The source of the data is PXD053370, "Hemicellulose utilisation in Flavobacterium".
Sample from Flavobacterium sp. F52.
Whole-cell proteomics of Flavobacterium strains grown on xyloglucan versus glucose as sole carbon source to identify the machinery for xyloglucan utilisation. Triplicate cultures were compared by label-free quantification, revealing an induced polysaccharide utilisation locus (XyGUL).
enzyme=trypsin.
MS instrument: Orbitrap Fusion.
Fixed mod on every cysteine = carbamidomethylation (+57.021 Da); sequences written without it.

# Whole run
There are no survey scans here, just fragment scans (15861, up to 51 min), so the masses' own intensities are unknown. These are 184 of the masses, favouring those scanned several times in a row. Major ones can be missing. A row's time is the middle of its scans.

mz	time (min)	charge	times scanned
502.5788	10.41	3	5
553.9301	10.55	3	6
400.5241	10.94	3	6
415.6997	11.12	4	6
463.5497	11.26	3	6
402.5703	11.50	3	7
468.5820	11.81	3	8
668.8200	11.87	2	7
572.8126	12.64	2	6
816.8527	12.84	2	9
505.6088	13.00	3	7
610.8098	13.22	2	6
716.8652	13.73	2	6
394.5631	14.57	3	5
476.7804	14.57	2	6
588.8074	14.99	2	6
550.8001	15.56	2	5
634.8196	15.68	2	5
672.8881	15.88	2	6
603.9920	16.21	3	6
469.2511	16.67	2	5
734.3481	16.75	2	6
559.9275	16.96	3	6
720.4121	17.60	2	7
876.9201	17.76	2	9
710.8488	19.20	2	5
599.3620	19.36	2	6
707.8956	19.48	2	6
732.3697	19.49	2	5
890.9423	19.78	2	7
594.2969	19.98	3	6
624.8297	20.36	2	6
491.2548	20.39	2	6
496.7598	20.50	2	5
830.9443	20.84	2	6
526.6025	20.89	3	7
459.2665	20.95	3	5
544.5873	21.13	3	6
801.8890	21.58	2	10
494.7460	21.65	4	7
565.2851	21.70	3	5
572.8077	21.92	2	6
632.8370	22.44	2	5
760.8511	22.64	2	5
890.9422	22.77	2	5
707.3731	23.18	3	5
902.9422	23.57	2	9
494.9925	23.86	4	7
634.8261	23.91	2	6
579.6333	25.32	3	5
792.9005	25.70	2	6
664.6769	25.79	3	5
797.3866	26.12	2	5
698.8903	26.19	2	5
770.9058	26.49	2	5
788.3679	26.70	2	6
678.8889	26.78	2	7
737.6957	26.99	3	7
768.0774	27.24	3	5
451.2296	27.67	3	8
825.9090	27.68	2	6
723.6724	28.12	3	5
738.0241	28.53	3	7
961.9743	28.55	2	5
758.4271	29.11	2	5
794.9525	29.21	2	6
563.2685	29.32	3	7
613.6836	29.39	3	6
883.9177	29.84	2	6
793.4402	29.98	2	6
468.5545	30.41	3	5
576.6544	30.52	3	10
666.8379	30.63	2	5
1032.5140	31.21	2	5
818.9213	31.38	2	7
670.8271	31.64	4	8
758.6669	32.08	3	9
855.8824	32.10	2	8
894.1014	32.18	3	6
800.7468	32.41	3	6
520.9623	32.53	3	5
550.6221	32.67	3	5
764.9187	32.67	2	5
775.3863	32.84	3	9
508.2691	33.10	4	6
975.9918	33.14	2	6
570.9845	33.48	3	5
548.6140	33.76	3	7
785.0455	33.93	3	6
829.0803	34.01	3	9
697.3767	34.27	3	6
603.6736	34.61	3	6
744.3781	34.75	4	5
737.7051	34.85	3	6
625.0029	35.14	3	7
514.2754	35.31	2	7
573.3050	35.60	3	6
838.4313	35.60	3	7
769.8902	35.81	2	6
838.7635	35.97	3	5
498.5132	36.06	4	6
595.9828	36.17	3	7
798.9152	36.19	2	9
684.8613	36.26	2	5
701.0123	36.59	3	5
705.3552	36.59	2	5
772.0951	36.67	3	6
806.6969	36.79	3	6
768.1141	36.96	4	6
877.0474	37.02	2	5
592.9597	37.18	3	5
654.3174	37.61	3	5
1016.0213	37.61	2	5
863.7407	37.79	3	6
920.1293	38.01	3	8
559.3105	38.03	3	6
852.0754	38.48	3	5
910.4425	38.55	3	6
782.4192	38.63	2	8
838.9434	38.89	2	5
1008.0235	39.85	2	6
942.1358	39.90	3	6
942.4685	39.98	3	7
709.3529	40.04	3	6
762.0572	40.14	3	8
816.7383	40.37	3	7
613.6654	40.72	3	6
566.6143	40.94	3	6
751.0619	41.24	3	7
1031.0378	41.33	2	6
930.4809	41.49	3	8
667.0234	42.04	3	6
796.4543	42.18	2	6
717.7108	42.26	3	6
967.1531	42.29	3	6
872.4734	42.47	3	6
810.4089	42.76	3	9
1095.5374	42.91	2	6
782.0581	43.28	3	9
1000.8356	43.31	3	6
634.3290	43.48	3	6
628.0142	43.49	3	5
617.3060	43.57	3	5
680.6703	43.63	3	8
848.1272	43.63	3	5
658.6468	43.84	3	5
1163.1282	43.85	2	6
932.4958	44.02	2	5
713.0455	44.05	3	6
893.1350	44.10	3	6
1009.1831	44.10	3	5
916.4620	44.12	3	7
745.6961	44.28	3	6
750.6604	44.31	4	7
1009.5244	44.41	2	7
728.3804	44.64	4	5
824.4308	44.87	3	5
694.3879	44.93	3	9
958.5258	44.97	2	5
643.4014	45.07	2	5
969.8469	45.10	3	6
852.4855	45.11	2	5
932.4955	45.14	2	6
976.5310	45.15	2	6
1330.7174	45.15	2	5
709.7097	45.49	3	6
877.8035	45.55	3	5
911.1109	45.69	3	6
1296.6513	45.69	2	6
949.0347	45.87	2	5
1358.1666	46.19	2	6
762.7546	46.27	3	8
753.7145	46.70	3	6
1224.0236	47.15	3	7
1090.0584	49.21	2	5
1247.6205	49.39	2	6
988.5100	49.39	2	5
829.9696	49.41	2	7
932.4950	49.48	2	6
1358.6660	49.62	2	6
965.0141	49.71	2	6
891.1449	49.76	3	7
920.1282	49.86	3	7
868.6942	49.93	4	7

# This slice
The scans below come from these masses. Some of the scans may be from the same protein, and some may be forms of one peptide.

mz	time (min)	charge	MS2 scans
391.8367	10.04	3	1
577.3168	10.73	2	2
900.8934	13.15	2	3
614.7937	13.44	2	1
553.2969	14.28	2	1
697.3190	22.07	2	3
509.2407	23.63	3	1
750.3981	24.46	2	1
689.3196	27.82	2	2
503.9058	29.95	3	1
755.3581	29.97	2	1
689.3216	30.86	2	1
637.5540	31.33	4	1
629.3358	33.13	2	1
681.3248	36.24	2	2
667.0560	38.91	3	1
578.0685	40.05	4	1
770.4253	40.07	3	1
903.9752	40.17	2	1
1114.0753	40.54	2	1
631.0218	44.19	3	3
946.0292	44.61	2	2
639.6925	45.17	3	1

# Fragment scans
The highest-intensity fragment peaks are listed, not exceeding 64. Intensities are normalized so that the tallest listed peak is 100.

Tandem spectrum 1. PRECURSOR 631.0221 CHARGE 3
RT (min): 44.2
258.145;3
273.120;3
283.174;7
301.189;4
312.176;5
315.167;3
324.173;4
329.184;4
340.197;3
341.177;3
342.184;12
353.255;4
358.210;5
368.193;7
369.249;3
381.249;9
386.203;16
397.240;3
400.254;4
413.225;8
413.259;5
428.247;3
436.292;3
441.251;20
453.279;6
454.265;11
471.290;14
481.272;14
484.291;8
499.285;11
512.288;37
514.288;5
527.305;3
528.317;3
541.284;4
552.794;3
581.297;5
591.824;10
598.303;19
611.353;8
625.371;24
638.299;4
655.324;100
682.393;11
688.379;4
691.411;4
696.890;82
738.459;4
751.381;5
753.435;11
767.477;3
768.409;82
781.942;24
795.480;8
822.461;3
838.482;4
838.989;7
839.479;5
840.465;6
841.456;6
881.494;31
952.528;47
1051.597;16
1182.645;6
Peptide candidates:
#1 AGSLGLPLMVAIIGGQTHR [high, 99%]
From: Alkanal monooxygenase alpha chain (luxA_2, A0AAC9D3C9, Flavobacterium anhuiense)
Labelled peaks: int GSL at 258.145; a4 at 301.189; y2 at 312.176; int GSLG at 315.167; b4 at 329.184; int PLM at 342.184; a5 at 358.210; b5-H2O at 368.193; int LGLP at 381.249; b5 at 386.203; y3 at 413.225; y8^2+ at 441.251; a6 at 471.290; b6-H2O at 481.272; b6 at 499.285; int PLMVA at 512.288; y4 at 541.284; y11^2+ at 591.824; y5 at 598.303; int PLMVAI at 625.371; y6-NH3 at 638.299; y6 at 655.324; y13-NH3^2+ at 688.379; b8-H2O at 691.411; y13^2+ at 696.890; y7-NH3 at 751.381; y14^2+ at 753.435; y7 at 768.409; y15^2+ at 781.942; b9-H2O at 822.461; y16^2+ at 838.482; y16^2+ M+1 at 838.989; b9 at 840.465; y8 at 881.494; y9 at 952.528; y10 at 1051.597; y11 at 1182.645

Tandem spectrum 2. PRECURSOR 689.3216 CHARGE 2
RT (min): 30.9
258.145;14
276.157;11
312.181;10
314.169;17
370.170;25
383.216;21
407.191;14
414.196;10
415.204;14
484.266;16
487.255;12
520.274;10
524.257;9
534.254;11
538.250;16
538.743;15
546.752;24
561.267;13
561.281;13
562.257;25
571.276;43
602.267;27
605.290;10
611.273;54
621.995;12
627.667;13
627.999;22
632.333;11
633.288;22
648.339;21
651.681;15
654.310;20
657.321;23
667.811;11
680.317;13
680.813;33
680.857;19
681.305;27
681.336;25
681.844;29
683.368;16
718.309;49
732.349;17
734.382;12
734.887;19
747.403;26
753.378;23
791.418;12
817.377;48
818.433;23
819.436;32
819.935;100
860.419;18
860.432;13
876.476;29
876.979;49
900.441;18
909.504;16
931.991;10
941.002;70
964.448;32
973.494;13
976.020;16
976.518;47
Peptide candidates:
#1 GVEQFVM[Oxidation]GMAHR [high, 98%]
From: oxoglutarate dehydrogenase (succinyl-transferring) (NU08_0831, A0A444W2E9, Flavobacterium anhuiense)
Labelled peaks: a3 at 258.145; y2 at 312.181; y3 at 383.216; b4 at 414.196; y9-NH3^2+ at 538.250; y9^2+ at 546.752; b5 at 561.267; y5 at 571.276; b11^2+ at 602.267; y10^2+ at 611.273; y6-CH4SO at 654.310; precursor-CH4SO^2+ at 657.321; precursor-H2O^2+ at 680.317; precursor-NH3^2+ at 680.813; y6 at 718.309; y7-CH4SO at 753.378; y7 at 817.377; y8 at 964.448

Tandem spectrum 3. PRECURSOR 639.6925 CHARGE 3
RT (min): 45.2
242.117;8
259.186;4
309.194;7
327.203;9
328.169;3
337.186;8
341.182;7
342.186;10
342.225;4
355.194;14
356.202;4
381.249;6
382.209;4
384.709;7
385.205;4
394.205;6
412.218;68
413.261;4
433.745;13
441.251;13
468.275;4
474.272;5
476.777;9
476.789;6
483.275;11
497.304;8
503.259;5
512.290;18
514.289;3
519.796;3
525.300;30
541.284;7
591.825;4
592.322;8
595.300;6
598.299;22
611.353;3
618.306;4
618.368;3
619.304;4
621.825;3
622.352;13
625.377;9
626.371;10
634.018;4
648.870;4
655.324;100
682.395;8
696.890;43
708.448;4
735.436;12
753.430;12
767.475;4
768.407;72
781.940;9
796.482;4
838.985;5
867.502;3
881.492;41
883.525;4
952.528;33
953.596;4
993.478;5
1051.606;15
Compared with scan 1, this peptide measures about 26.01 Da heavier. Shared peaks include that scan's y8, y8^2+, y9, y10, y11^2+, y13^2+, y14^2+ and y15^2+. Moved by the same mass: that scan's b4 to 355.194, b5 to 412.218, b6 to 525.300.
Peptide candidates:
#1 [Delta:H(2)C(2)]-AGSLGLPLMVAIIGGQTHR [fairly high, 90%]
From: Alkanal monooxygenase alpha chain (luxA_2, A0AAC9D3C9, Flavobacterium anhuiense)
Labelled peaks: b3 at 242.117; a4 at 327.203; y6^2+ at 328.169; b4-H2O at 337.186; int PLM at 342.186; b4 at 355.194; int LGLP at 381.249; y7^2+ at 384.709; b5-H2O at 394.205; b5 at 412.218; y8^2+ at 441.251; y9^2+ at 476.777; a6 at 497.304; int PLMVA at 512.290; b6 at 525.300; y4 at 541.284; y11^2+ at 591.825; y5 at 598.299; b7 at 622.352; precursor-NH3^3+ at 634.018; y6 at 655.324; y13^2+ at 696.890; b8 at 735.436; y14^2+ at 753.430; y7 at 768.407; y15^2+ at 781.940; y8 at 881.492; y9 at 952.528; y10 at 1051.606

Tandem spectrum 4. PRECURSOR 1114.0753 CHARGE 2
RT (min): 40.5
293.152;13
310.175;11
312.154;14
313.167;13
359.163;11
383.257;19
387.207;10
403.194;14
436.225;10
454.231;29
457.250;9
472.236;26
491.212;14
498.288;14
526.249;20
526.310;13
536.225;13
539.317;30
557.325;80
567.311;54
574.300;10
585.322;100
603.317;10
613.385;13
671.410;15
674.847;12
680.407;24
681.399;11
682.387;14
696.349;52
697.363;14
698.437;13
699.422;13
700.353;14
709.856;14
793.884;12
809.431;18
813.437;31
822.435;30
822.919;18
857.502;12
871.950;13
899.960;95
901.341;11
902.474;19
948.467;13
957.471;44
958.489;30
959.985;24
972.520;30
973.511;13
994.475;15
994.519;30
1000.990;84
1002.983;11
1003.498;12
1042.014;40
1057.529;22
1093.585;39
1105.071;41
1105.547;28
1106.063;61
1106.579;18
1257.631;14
Peptide candidates:
#1 LLSDGVIDASYVNALEKQ[Deamidated]YK [high, 98%]
From: oxoglutarate dehydrogenase (succinyl-transferring) (NU08_0831, A0A444W2E9, Flavobacterium anhuiense)
Labelled peaks: y2-NH3 at 293.152; y2 at 310.175; a6 at 557.325; y4 at 567.311; b6 at 585.322; y5 at 696.349; y6 at 809.431; b8 at 813.437; y16^2+ at 899.960; y17-H2O^2+ at 948.467; y17^2+ at 957.471; y8 at 994.519; y18^2+ at 1000.990; y19^2+ at 1057.529; y9 at 1093.585; precursor-H2O^2+ at 1105.071; precursor-NH3^2+ at 1105.547

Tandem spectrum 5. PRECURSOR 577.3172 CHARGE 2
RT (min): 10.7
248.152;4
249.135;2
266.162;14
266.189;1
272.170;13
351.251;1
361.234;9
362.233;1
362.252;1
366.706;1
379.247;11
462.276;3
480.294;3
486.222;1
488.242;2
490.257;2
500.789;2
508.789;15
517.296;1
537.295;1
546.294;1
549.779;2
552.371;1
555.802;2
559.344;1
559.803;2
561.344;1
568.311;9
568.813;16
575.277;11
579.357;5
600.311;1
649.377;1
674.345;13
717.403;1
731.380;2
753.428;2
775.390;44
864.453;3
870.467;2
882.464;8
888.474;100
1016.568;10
Peptide candidates:
#1 HKLTVSSEPR [high, 99%]
From: Large ribosomal subunit protein bL34 (rpmH, A0AAI8CF45, Flavobacterium columnare)
Labelled peaks: b2-H2O at 248.152; b2-NH3 at 249.135; b2 at 266.162; y2 at 272.170; a3 at 351.251; b3-H2O at 361.234; b3 at 379.247; b4-H2O at 462.276; b4 at 480.294; y4 at 488.242; b9^2+ at 490.257; y9^2+ at 508.789; b5-H2O at 561.344; precursor-H2O^2+ at 568.311; precursor-NH3^2+ at 568.813; y5 at 575.277; b5 at 579.357; y6 at 674.345; b7 at 753.428; y7 at 775.390; b8-H2O at 864.453; y8-H2O at 870.467; b8 at 882.464; y8 at 888.474; y9 at 1016.568

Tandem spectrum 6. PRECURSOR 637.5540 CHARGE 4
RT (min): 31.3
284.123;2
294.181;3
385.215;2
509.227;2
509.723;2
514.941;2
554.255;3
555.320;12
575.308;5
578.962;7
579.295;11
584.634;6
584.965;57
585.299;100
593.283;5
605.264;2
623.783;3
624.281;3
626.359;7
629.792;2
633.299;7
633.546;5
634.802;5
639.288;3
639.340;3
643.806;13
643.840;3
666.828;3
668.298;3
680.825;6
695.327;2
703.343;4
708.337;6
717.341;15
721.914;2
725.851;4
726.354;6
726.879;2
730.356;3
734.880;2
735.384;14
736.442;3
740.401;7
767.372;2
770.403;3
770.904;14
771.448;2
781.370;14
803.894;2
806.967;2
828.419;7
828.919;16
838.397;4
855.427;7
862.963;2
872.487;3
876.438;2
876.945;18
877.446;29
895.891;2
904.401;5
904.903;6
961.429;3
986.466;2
Peptide candidates:
#1 H[Oxidation]SEALGGVDRFTFQMDNAGLTHK [high, 99%]
From: Alkanal monooxygenase alpha chain (luxA_2, A0AAC9D3C9, Flavobacterium anhuiense)
Labelled peaks: y3 at 385.215; b5 at 554.255; y5 at 555.320; b11^2+ at 593.283; y6 at 626.359; precursor-NH3^4+ at 633.299; precursor-NH3^4+ M+1 at 633.546; b12-H2O^2+ at 634.802; b12^2+ at 643.806; b7 at 668.298; b13-H2O^2+ at 708.337; b13^2+ at 717.341; y7 at 740.401; b14^2+ at 781.370; y8-NH3 at 838.397; y8 at 855.427; b16-NH3^2+ at 895.891; b16^2+ at 904.401; b16^2+ M+1 at 904.903; b17^2+ at 961.429; y9 at 986.466

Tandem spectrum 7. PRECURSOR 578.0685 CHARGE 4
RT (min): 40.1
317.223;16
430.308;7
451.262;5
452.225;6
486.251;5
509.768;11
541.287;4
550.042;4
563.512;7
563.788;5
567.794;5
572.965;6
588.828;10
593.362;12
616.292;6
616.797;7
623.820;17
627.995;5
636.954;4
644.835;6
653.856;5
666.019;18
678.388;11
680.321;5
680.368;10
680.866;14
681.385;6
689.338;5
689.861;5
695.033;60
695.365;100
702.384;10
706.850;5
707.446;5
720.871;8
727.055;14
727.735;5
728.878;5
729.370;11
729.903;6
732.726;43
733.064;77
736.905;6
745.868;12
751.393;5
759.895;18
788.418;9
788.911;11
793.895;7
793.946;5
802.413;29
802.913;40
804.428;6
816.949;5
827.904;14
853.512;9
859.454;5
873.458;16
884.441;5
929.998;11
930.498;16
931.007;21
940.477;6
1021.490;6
Peptide candidates:
#1 ILSHINLDVQHGEFIYIIGK [high, 99%]
Labelled peaks: b4 at 451.262; int SHIN at 452.225; b13^3+ at 486.251; b15^3+ at 572.965; y10^2+ at 588.828; y5 at 593.362; y17^3+ at 666.019; b6 at 678.388; y18^3+ at 695.033; y18^3+ M+1 at 695.365; y12^2+ at 702.384; b13^2+ at 728.878; y19^3+ at 732.726; y19^3+ M+1 at 733.064; y13-NH3^2+ at 751.393; y13^2+ at 759.895; b14-NH3^2+ at 793.895; b14^2+ at 802.413; b14^2+ M+1 at 802.913; y7 at 853.512; y15^2+ at 873.458; y16^2+ at 929.998; y16^2+ M+1 at 930.498; y16^2+ M+2 at 931.007; b16^2+ at 940.477

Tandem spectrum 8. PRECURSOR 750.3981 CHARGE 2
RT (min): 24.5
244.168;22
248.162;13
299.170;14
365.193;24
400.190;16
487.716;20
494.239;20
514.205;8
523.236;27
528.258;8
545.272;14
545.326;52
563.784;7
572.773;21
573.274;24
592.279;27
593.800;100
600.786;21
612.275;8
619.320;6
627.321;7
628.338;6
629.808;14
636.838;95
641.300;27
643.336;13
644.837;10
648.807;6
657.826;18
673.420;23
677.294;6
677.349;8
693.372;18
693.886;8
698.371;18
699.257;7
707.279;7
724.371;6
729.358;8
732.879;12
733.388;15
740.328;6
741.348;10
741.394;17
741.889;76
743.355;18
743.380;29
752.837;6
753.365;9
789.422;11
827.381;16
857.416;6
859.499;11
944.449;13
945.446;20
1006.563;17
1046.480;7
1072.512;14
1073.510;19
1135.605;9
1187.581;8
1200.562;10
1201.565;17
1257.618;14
Peptide candidates:
#1 NLHEFWKPTVTK [high, 99%]
From: UPF0246 protein BB050_02662 (BB050_02662, A0AAC9D3F4, Flavobacterium anhuiense)
Labelled peaks: y2 at 248.162; b3 at 365.193; b4 at 494.239; y5 at 545.326; y10^2+ at 636.838; b5 at 641.300; y6 at 673.420; b11^2+ at 677.349; y11^2+ at 693.372; precursor-H2O^2+ at 741.394; precursor-NH3^2+ at 741.889; b6 at 827.381; y7 at 859.499; y8 at 1006.563; y9 at 1135.605

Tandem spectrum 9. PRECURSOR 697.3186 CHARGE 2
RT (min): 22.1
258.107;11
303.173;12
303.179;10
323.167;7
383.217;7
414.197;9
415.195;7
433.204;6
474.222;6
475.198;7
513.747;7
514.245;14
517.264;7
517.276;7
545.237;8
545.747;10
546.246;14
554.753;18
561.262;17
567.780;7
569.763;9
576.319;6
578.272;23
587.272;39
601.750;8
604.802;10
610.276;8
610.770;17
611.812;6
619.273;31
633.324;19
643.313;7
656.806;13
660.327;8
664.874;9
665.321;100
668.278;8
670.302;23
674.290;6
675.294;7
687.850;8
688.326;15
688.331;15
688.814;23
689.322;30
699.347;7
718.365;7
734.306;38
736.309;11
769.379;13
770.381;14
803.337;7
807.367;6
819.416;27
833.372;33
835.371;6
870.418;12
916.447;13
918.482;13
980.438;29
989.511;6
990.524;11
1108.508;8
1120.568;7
Relative to scan 2, the neutral mass is about 15.99 Da heavier. The peaks in common include that scan's b4, b5 and y3. Moved by the same mass, divided by the ion's charge: scan 2's y5 to 587.272, y6 to 734.306, y7 to 833.372, y8 to 980.438, y9^2+ to 554.753.
Peptide candidates:
#1 GVEQFVM[Oxidation]GM[Oxidation]AHR [high, 99%]
From: oxoglutarate dehydrogenase (succinyl-transferring) (NU08_0831, A0A444W2E9, Flavobacterium anhuiense)
Labelled peaks: y3 at 383.217; b4 at 414.197; y9-NH3^2+ at 546.246; y9^2+ at 554.753; b5 at 561.262; y5 at 587.272; b11-NH3^2+ at 601.750; y10-NH3^2+ at 610.770; y10^2+ at 619.273; b6-NH3 at 643.313; b6 at 660.327; precursor-CH4SO^2+ at 665.321; y6-CH4SO at 670.302; precursor-NH3^2+ at 688.814; y6 at 734.306; y7-CH4SO at 769.379; b7 at 807.367; y7 at 833.372; y8-CH4SO at 916.447; y8 at 980.438; y9 at 1108.508

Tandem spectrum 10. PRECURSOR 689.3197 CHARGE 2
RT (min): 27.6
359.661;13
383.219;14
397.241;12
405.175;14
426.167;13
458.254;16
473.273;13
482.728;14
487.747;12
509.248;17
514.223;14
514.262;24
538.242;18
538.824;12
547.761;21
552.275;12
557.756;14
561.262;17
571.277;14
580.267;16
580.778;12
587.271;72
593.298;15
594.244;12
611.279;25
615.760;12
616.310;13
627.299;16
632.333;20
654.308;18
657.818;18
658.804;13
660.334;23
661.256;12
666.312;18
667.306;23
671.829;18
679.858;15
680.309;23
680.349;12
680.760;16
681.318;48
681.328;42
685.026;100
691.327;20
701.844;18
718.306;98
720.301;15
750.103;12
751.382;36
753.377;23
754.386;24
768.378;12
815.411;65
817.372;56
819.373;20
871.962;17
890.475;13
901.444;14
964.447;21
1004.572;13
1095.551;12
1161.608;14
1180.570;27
The same precursor as scan 2, but 3 min earlier. A modification may sit on another residue here, which would move the fragments between the two sites. Shared peaks include scan 2's b5, y3, y6, y7, y8 and y10^2+.
Peptide candidates:
#1 GVEQFVMGM[Oxidation]AHR [medium, 70%]
#2 GVEQFVM[Oxidation]GMAHR [very low, 30%]
The peaks do not settle the modification site.
From: oxoglutarate dehydrogenase (succinyl-transferring) (NU08_0831, A0A444W2E9, Flavobacterium anhuiense)
Labelled peaks for the leading candidate: y6^2+ at 359.661; y3 at 383.219; int EQF at 405.175; y8^2+ at 482.728; y9-NH3^2+ at 538.242; b5 at 561.262; y5 at 587.271; y10^2+ at 611.279; b6 at 660.334; precursor-H2O^2+ at 680.309; y6 at 718.306; y7-CH4SO at 753.377; y7 at 817.372; y8 at 964.447

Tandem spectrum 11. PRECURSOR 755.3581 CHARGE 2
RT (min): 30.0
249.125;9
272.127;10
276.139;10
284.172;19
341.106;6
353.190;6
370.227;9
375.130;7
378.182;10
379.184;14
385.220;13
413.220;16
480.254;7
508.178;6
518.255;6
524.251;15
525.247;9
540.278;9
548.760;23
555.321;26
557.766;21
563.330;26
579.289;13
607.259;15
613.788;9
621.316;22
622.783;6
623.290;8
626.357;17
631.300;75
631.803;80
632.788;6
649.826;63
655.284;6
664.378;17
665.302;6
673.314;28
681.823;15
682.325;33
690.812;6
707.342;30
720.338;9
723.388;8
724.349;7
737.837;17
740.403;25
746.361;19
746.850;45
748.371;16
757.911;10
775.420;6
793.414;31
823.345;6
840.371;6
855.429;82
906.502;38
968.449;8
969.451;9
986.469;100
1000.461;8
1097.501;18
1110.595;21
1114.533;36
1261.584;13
Relative to scan 6, this peptide measures about 1037.49 Da lighter. Recurring here: scan 6's y3, y5, y6, y7, y8 and y9.
Peptide candidates:
#1 FTFQMDNAGLTHK [high, 99%]
From: Alkanal monooxygenase alpha chain (luxA_2, A0AAC9D3C9, Flavobacterium anhuiense)
Labelled peaks: b2 at 249.125; y2 at 284.172; int QMD at 375.130; b3-H2O at 378.182; y3 at 385.220; b4 at 524.251; y10-H2O^2+ at 548.760; y5 at 555.321; y10^2+ at 557.766; y11-NH3^2+ at 622.783; y11-NH3^2+ M+1 at 623.290; y6 at 626.357; y11^2+ at 631.300; y11^2+ M+1 at 631.803; b5 at 655.284; b12-H2O^2+ at 673.314; y12^2+ at 681.823; y7-NH3 at 723.388; y7 at 740.403; precursor-H2O^2+ at 746.361; precursor-NH3^2+ at 746.850; y8 at 855.429; y9-H2O at 968.449; y9-NH3 at 969.451; y9 at 986.469; y10-NH3 at 1097.501; y10 at 1114.533; y11 at 1261.584

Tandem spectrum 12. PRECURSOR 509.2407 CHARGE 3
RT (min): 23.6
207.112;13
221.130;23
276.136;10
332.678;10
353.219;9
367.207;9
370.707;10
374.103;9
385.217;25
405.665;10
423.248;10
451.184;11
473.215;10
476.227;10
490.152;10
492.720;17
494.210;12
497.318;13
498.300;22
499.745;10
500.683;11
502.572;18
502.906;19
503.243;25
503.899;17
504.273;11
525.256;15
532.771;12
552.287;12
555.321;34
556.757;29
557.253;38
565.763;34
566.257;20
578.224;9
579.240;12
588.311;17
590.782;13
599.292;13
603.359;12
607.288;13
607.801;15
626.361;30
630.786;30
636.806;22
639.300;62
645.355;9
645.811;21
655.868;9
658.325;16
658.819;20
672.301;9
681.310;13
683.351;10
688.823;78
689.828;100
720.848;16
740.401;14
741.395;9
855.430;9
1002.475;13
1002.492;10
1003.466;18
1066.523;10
Compared with scan 11, the neutral mass is about 16.00 Da heavier. The peaks in common include scan 11's y3, y5, y6, y7 and y8. Moved by the same mass, divided by the ion's charge: that scan's y9 to 1002.475, y10^2+ to 565.763, y11^2+ to 639.300, y12^2+ to 689.828.
Peptide candidates:
#1 FTFQM[Oxidation]DNAGLTHK [high, 99%]
From: Alkanal monooxygenase alpha chain (luxA_2, A0AAC9D3C9, Flavobacterium anhuiense)
Labelled peaks: a2 at 221.130; y3-H2O at 367.207; y7^2+ at 370.707; y3 at 385.217; y4 at 498.300; precursor-H2O^3+ at 503.243; y5 at 555.321; y10-H2O^2+ at 556.757; y10-NH3^2+ at 557.253; y10^2+ at 565.763; b5-CH4SO at 607.288; y6 at 626.361; y11-NH3^2+ at 630.786; y11^2+ at 639.300; b12-H2O^2+ at 681.310; y12^2+ at 689.828; y7 at 740.401; y8 at 855.430; y9 at 1002.475; y10-CH4SO at 1066.523

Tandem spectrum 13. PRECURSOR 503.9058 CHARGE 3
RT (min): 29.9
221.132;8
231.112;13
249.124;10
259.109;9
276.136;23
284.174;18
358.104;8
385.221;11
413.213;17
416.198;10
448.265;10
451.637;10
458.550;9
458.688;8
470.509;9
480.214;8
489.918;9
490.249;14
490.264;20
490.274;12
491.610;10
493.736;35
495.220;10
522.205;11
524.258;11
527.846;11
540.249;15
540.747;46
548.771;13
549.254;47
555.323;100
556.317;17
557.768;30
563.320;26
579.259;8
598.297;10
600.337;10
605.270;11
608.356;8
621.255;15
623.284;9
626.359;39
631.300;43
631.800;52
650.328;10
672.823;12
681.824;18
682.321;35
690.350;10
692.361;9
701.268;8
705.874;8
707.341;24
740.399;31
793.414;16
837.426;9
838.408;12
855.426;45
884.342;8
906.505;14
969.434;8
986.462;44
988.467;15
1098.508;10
The same neutral mass as scan 11, at another charge and at about the same time. Recurring here: scan 11's y5, y6, y7, y8, y9, y10^2+, y11^2+ and y12^2+.
Peptide candidates:
#1 FTFQMDNAGLTHK [high, 99%]
From: Alkanal monooxygenase alpha chain (luxA_2, A0AAC9D3C9, Flavobacterium anhuiense)
Labelled peaks: a2 at 221.132; b2-H2O at 231.112; b2 at 249.124; int FQ at 276.136; y2 at 284.174; y3 at 385.221; y9^2+ at 493.736; b4 at 524.258; y10-H2O^2+ at 548.771; y10-NH3^2+ at 549.254; y5 at 555.323; y10^2+ at 557.768; y6-H2O at 608.356; y6 at 626.359; y11^2+ at 631.300; y11^2+ M+1 at 631.800; y12-H2O^2+ at 672.823; y12^2+ at 681.824; b12^2+ at 682.321; y7 at 740.399; y8-H2O at 837.426; y8-NH3 at 838.408; y8 at 855.426; y9-NH3 at 969.434; y9 at 986.462

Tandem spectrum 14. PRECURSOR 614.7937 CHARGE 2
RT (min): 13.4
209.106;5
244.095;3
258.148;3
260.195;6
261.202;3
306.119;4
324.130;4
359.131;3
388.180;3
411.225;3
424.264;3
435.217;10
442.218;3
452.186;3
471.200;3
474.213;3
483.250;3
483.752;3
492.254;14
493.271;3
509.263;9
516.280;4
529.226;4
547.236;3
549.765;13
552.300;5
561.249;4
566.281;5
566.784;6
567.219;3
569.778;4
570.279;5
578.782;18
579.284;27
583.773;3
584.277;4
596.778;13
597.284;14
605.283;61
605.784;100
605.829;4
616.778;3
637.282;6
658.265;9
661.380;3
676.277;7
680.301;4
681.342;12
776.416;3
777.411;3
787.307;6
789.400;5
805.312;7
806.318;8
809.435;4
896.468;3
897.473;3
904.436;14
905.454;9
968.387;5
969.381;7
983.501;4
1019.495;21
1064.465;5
Peptide candidates:
#1 EDSSKEEYLK at M+1 [fairly high, 90%]
From: Phosphohexomutase (NU08_4374, A0A444VSL6, Flavobacterium anhuiense)
Labelled peaks: y2 at 260.195; y8-H2O^2+ at 483.250; y8-H2O^2+ M+1 at 483.752; y8^2+ at 492.254; b5-H2O at 529.226; b5 at 547.236; y9^2+ at 549.765; y4 at 552.300; precursor-H2O^2+ at 605.283; precursor-H2O^2+ M+1 at 605.784; b6-H2O at 658.265; b6 at 676.277; y5 at 681.342; b7-H2O at 787.307; b7 at 805.312; b7 M+1 at 806.318; y6 at 809.435; y7 at 896.468; y7 M+1 at 897.473; b8 at 968.387; y8 at 983.501

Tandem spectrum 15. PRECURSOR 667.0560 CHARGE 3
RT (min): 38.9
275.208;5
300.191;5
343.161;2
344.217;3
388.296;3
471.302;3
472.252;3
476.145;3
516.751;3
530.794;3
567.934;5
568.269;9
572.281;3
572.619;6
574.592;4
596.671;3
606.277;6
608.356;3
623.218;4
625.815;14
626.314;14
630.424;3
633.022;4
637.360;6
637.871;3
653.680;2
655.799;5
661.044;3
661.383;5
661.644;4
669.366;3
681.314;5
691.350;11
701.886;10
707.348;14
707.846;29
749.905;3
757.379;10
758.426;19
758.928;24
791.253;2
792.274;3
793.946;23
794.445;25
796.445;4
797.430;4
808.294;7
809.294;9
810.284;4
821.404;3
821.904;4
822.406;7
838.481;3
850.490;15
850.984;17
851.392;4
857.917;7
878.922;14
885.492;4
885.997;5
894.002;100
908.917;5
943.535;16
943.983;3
Peptide candidates:
#1 LVSLALEERNPFEIIKK [high, 99%]
From: DUF2805 domain containing protein (NU08_3707, A0A444VVG5, Flavobacterium anhuiense)
Labelled peaks: y2 at 275.208; b3 at 300.191; y3 at 388.296; y5 at 630.424; y10^2+ at 637.360; precursor-H2O^3+ at 661.044; precursor-NH3^3+ at 661.383; y11^2+ at 701.886; b13^2+ at 749.905; y12^2+ at 758.426; y12^2+ M+1 at 758.928; y13^2+ at 793.946; y13^2+ M+1 at 794.445; b14-H2O^2+ at 797.430; y14^2+ at 850.490; y14^2+ M+1 at 850.984; y15-NH3^2+ at 885.492; y15-NH3^2+ M+1 at 885.997; y15^2+ at 894.002; y16^2+ at 943.535

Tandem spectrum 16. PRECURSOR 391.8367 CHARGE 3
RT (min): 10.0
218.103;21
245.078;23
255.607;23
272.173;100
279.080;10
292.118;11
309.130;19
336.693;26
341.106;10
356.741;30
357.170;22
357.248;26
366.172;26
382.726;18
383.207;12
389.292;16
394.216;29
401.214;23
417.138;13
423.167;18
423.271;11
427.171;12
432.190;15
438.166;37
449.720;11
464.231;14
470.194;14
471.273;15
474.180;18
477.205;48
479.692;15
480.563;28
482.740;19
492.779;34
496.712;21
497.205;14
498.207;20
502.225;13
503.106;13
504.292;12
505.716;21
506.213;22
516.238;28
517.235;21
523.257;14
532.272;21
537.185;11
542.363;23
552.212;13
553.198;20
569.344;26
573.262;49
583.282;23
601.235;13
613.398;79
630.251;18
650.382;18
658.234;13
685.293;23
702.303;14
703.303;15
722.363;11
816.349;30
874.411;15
Peptide candidates:
#1 YGHNEGDEPR [fairly high, 90%]
From: oxoglutarate dehydrogenase (succinyl-transferring) (NU08_0831, A0A444W2E9, Flavobacterium anhuiense)
Labelled peaks: y2 at 272.173; b5-H2O^2+ at 292.118; int GHN at 309.130; y3 at 401.214; y8^2+ at 477.205; y9-H2O^2+ at 496.712; y9-NH3^2+ at 497.205; y9^2+ at 505.716; y9^2+ M+1 at 506.213; y4 at 516.238; y5 at 573.262; b5 at 601.235; y6 at 702.303; y7 at 816.349

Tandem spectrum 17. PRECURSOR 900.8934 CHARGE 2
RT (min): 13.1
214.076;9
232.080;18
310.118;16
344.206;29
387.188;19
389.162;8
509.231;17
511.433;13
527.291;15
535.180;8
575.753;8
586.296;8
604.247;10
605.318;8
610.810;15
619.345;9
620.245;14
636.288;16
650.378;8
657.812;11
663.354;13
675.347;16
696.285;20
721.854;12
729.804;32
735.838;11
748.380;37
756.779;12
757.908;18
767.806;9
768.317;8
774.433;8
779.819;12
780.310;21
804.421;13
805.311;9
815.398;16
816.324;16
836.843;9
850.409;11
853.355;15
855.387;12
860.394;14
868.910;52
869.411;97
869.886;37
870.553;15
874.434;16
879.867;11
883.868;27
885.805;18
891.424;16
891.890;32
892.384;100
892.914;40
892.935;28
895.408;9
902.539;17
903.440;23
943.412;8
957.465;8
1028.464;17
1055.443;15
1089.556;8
Peptide candidates:
#1 KNTPYAAQM[Oxidation]AAEDCSK [fairly high, 85%]
From: Small ribosomal subunit protein uS11 (rpsK, A0AA94JR53, Flavobacterium columnare)
Labelled peaks: b5-H2O at 586.296; b6 at 675.347; y14^2+ at 779.819; y7 at 780.310; y15^2+ at 836.843; b8 at 874.434; precursor-H2O^2+ at 891.890; precursor-NH3^2+ at 892.384; b9-CH4SO at 957.465

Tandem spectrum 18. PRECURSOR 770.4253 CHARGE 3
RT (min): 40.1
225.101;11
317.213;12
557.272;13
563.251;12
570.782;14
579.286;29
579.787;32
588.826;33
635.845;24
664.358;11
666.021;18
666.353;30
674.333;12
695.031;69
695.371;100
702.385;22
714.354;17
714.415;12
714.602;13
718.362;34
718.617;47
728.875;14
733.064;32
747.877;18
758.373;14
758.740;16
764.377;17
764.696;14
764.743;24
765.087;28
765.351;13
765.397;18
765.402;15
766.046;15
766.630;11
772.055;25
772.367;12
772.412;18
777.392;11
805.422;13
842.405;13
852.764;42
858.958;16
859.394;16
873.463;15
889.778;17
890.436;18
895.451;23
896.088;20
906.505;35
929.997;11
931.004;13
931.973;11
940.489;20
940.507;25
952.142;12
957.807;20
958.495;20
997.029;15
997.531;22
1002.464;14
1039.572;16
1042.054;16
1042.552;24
Same neutral mass as scan 7, at another charge and at about the same time. Shared peaks include that scan's b13^2+, b16^2+, y10^2+, y12^2+, y15^2+, y16^2+, y17^3+ and y18^3+.
Peptide candidates:
#1 ILSHINLDVQHGEFIYIIGK [high, 99%]
Labelled peaks: y3 at 317.213; y10^2+ at 588.826; b11^2+ at 635.845; b12^2+ at 664.358; y17^3+ at 666.021; y17^3+ M+1 at 666.353; y18^3+ at 695.031; y18^3+ M+1 at 695.371; y12^2+ at 702.385; b13^2+ at 728.875; precursor-NH3^3+ at 764.743; b15^2+ at 858.958; y15^2+ at 873.463; b8 at 906.505; y16^2+ at 929.997; b16-NH3^2+ at 931.973; b16^2+ at 940.489; b17^2+ at 997.029; b17^2+ M+1 at 997.531; y9 at 1039.572; y18^2+ at 1042.054; y18^2+ M+1 at 1042.552

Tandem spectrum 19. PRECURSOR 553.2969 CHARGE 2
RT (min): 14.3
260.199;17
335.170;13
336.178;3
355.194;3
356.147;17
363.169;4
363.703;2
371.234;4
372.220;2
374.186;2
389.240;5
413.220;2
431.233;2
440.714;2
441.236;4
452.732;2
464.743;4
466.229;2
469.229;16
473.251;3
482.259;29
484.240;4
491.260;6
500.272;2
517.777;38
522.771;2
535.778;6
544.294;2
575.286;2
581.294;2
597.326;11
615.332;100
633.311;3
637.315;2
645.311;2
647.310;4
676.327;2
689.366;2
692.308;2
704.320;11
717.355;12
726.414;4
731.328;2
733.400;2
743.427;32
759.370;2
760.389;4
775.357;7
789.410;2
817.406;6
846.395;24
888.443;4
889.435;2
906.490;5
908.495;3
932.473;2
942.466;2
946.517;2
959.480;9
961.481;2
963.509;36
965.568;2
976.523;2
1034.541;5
Peptide candidates:
#1 AAGYKPEELK [high, 99%]
From: Alkanal monooxygenase alpha chain (luxA_2, A0AAC9D3C9, Flavobacterium anhuiense)
Labelled peaks: y2 at 260.199; a4 at 335.170; int KPE at 355.194; int PEE at 356.147; b4 at 363.169; y6-NH3^2+ at 363.703; y6^2+ at 372.220; y3 at 389.240; int PEEL at 469.229; b5-H2O at 473.251; y8^2+ at 482.259; int KPEE at 484.240; b5 at 491.260; y4-H2O at 500.272; y9^2+ at 517.777; precursor-H2O^2+ at 544.294; y5-H2O at 597.326; y5 at 615.332; b7 at 717.355; y6 at 743.427; b8 at 846.395; y7 at 906.490; b9 at 959.480; y8 at 963.509; y9 at 1034.541

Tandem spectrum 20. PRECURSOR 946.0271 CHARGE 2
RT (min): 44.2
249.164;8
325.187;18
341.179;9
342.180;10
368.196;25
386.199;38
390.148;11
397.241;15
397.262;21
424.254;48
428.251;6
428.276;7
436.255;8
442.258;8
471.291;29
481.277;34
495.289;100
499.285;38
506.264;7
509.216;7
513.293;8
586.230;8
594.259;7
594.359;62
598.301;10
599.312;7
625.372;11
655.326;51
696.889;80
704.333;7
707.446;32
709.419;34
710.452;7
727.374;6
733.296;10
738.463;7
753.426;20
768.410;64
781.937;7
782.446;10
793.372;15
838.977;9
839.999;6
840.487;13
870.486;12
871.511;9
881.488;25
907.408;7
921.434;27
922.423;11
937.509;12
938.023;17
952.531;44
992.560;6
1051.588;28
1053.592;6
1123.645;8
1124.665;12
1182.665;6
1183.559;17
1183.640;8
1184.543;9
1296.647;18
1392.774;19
Same neutral mass as scan 1, at another charge and at about the same time. Recurring here: scan 1's y6, y7, y8, y9, y10, y13^2+, y14^2+ and y15^2+.
Peptide candidates:
#1 AGSLGLPLMVAIIGGQTHR [high, 99%]
From: Alkanal monooxygenase alpha chain (luxA_2, A0AAC9D3C9, Flavobacterium anhuiense)
Labelled peaks: int PLM at 342.180; b5-H2O at 368.196; b5 at 386.199; a6 at 471.291; b6-H2O at 481.277; b6 at 499.285; y5 at 598.301; int PLMVAI at 625.372; y6 at 655.326; y13^2+ at 696.889; b8 at 709.419; y14^2+ at 753.426; y7 at 768.410; y15^2+ at 781.937; y8 at 881.488; precursor-NH3^2+ at 937.509; y9 at 952.531; b11-H2O at 992.560; y10 at 1051.588; b12 at 1123.645; y13 at 1392.774

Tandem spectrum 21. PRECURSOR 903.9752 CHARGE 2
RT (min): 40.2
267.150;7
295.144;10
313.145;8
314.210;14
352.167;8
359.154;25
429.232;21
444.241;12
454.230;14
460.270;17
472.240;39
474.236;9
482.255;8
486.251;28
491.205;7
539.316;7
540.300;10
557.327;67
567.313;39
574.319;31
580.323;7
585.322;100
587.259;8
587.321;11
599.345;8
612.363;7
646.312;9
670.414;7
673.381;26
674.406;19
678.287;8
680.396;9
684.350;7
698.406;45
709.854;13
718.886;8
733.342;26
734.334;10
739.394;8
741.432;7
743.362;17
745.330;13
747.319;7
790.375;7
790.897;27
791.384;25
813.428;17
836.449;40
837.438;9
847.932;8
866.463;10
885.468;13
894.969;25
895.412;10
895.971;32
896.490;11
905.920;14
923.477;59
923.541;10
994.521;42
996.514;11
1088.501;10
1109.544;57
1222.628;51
Relative to scan 4, the neutral mass is about 420.20 Da lighter. The peaks in common include that scan's b6 and b8. Shifted by that mass, divided by the ion's charge: scan 4's y8 to 574.319 (y5 here), y9 to 673.381 (y6 here), y18^2+ to 790.897 (y15^2+ here).
Peptide candidates:
#1 LLSDGVIDASYVNALEK [high, 99%]
From: oxoglutarate dehydrogenase (succinyl-transferring) (NU08_0831, A0A444W2E9, Flavobacterium anhuiense)
Labelled peaks: b3 at 314.210; int SDGV at 359.154; b4 at 429.232; y4 at 460.270; b5 at 486.251; a6 at 557.327; b6-H2O at 567.313; y5 at 574.319; b6 at 585.322; a7 at 670.414; y6 at 673.381; b7-H2O at 680.396; b7 at 698.406; y15^2+ at 790.897; b8 at 813.428; y7 at 836.449; b9-H2O at 866.463; precursor-H2O^2+ at 894.969; y8 at 923.477; y9 at 994.521; y10 at 1109.544; y11 at 1222.628

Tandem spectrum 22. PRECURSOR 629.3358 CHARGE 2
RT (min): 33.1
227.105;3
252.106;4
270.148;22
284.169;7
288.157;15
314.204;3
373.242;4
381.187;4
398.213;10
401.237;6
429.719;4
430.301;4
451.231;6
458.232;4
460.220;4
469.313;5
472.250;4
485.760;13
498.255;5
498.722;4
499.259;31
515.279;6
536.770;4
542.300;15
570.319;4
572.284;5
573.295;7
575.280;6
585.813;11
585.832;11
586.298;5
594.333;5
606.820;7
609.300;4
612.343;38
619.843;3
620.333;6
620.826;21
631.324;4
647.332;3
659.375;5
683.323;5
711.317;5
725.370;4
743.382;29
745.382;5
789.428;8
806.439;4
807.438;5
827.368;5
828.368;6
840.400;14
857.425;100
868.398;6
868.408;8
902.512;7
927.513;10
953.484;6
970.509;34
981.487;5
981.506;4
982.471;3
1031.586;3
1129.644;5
Peptide candidates:
#1 SSLINMITNHK [medium, 80%]
#2 SSLINMLTNHK [very low, 15%]
The sequence fits with Ile and with Leu.
From: Probable GTP-binding protein EngB (engB, A0AAI8CHP1, Flavobacterium columnare)
Labelled peaks for the leading candidate: int NH at 252.106; y2 at 284.169; b3 at 288.157; int SLI at 314.204; a4 at 373.242; y3-NH3 at 381.187; y3 at 398.213; b4 at 401.237; int NMIT at 460.220; y8^2+ at 485.760; b5-NH3 at 498.255; y4 at 499.259; b5 at 515.279; y9^2+ at 542.300; y10^2+ at 585.813; y5-H2O at 594.333; y5 at 612.343; y6-H2O at 725.370; y6 at 743.382; y7-NH3 at 840.400; y7 at 857.425; y8-NH3 at 953.484; y8 at 970.509

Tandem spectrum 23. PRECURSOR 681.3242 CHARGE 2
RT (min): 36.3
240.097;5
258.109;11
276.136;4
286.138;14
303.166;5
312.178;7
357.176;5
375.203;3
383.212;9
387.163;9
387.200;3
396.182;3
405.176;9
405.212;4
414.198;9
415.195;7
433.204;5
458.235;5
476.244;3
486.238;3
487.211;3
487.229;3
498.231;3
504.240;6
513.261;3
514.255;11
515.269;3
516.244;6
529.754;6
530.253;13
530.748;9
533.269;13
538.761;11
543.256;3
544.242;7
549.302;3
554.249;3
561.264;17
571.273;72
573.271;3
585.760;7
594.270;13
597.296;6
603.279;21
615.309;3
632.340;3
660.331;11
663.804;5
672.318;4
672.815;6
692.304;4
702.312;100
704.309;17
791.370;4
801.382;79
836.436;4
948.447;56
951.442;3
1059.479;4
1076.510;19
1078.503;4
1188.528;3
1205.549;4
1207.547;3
Against scan 2, this peptide measures about 15.99 Da lighter. Recurring here: scan 2's b4, b5, y2, y3 and y5. Moved by the same mass, divided by the ion's charge: that scan's b11^2+ to 594.270, y6 to 702.312, y7 to 801.382, y8 to 948.447, y9^2+ to 538.761.
Peptide candidates:
#1 GVEQFVMGMAHR [high, 99%]
From: oxoglutarate dehydrogenase (succinyl-transferring) (NU08_0831, A0A444W2E9, Flavobacterium anhuiense)
Labelled peaks: int EQ-H2O at 240.097; int EQ at 258.109; b3 at 286.138; y2 at 312.178; int VEQ at 357.176; int QFV at 375.203; y3 at 383.212; int EQF-H2O at 387.163; b4-H2O at 396.182; int EQF at 405.176; b4 at 414.198; int VEQF at 504.240; y4 at 514.255; y9-NH3^2+ at 530.253; a5 at 533.269; y9^2+ at 538.761; b5-H2O at 543.256; b5-NH3 at 544.242; y5-NH3 at 554.249; b5 at 561.264; y5 at 571.273; b11-NH3^2+ at 585.760; b11^2+ at 594.270; y10^2+ at 603.279; a6 at 632.340; b6 at 660.331; precursor-H2O^2+ at 672.318; precursor-NH3^2+ at 672.815; y6 at 702.312; b7 at 791.370; y7 at 801.382; y8 at 948.447; y9-NH3 at 1059.479; y9 at 1076.510; y10-NH3 at 1188.528; y10 at 1205.549

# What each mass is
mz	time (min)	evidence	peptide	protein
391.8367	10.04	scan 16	YGHNEGDEPR	oxoglutarate dehydrogenase (succinyl-transferring) (A0A444W2E9)
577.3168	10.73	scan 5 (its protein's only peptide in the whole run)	HKLTVSSEPR	rpmH (rests on one peptide)
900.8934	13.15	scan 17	KNTPYAAQM[Oxidation]AAEDCSK	rpsK
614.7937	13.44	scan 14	EDSSKEEYLK at M+1	Phosphohexomutase (A0A444VSL6)
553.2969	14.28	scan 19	AAGYKPEELK	Alkanal monooxygenase alpha chain (A0AAC9D3C9)
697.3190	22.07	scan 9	GVEQFVM[Oxidation]GM[Oxidation]AHR	oxoglutarate dehydrogenase (succinyl-transferring) (A0A444W2E9)
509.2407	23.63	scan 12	FTFQM[Oxidation]DNAGLTHK	Alkanal monooxygenase alpha chain (A0AAC9D3C9)
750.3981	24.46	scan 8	NLHEFWKPTVTK	UPF0246 protein BB050_02662 (A0AAC9D3F4)
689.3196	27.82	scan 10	GVEQFVMGM[Oxidation]AHR (site uncertain)	oxoglutarate dehydrogenase (succinyl-transferring) (A0A444W2E9)
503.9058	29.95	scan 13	FTFQMDNAGLTHK	Alkanal monooxygenase alpha chain (A0AAC9D3C9)
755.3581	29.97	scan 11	FTFQMDNAGLTHK	Alkanal monooxygenase alpha chain (A0AAC9D3C9)
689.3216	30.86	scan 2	GVEQFVM[Oxidation]GMAHR	oxoglutarate dehydrogenase (succinyl-transferring) (A0A444W2E9)
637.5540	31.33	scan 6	H[Oxidation]SEALGGVDRFTFQMDNAGLTHK	Alkanal monooxygenase alpha chain (A0AAC9D3C9)
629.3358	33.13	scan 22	SSLINMITNHK (I or L uncertain)	engB
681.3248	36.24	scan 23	GVEQFVMGMAHR	oxoglutarate dehydrogenase (succinyl-transferring) (A0A444W2E9)
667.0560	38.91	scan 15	LVSLALEERNPFEIIKK	DUF2805 domain containing protein (A0A444VVG5)
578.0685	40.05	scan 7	ILSHINLDVQHGEFIYIIGK	-
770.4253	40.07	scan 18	ILSHINLDVQHGEFIYIIGK	-
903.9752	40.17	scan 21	LLSDGVIDASYVNALEK	oxoglutarate dehydrogenase (succinyl-transferring) (A0A444W2E9)
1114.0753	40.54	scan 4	LLSDGVIDASYVNALEKQ[Deamidated]YK	oxoglutarate dehydrogenase (succinyl-transferring) (A0A444W2E9)
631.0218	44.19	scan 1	AGSLGLPLMVAIIGGQTHR	Alkanal monooxygenase alpha chain (A0AAC9D3C9)
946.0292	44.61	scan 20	AGSLGLPLMVAIIGGQTHR	Alkanal monooxygenase alpha chain (A0AAC9D3C9)
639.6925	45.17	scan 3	[Delta:H(2)C(2)]-AGSLGLPLMVAIIGGQTHR	Alkanal monooxygenase alpha chain (A0AAC9D3C9)

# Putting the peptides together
- Scans 1, 3, 6, 11, 12, 13, 19 and 20: 4 peptides of Alkanal monooxygenase alpha chain (luxA_2, A0AAC9D3C9, Flavobacterium anhuiense). These scans cover residues 187-205, 219-228 and 298-320 of its 340 residues.
- Scans 2, 4, 9, 10, 16, 21 and 23: 4 peptides of oxoglutarate dehydrogenase (succinyl-transferring) (NU08_0831, A0A444W2E9, Flavobacterium anhuiense). These scans cover residues 238-249, 447-456 and 480-499 of its 925 residues.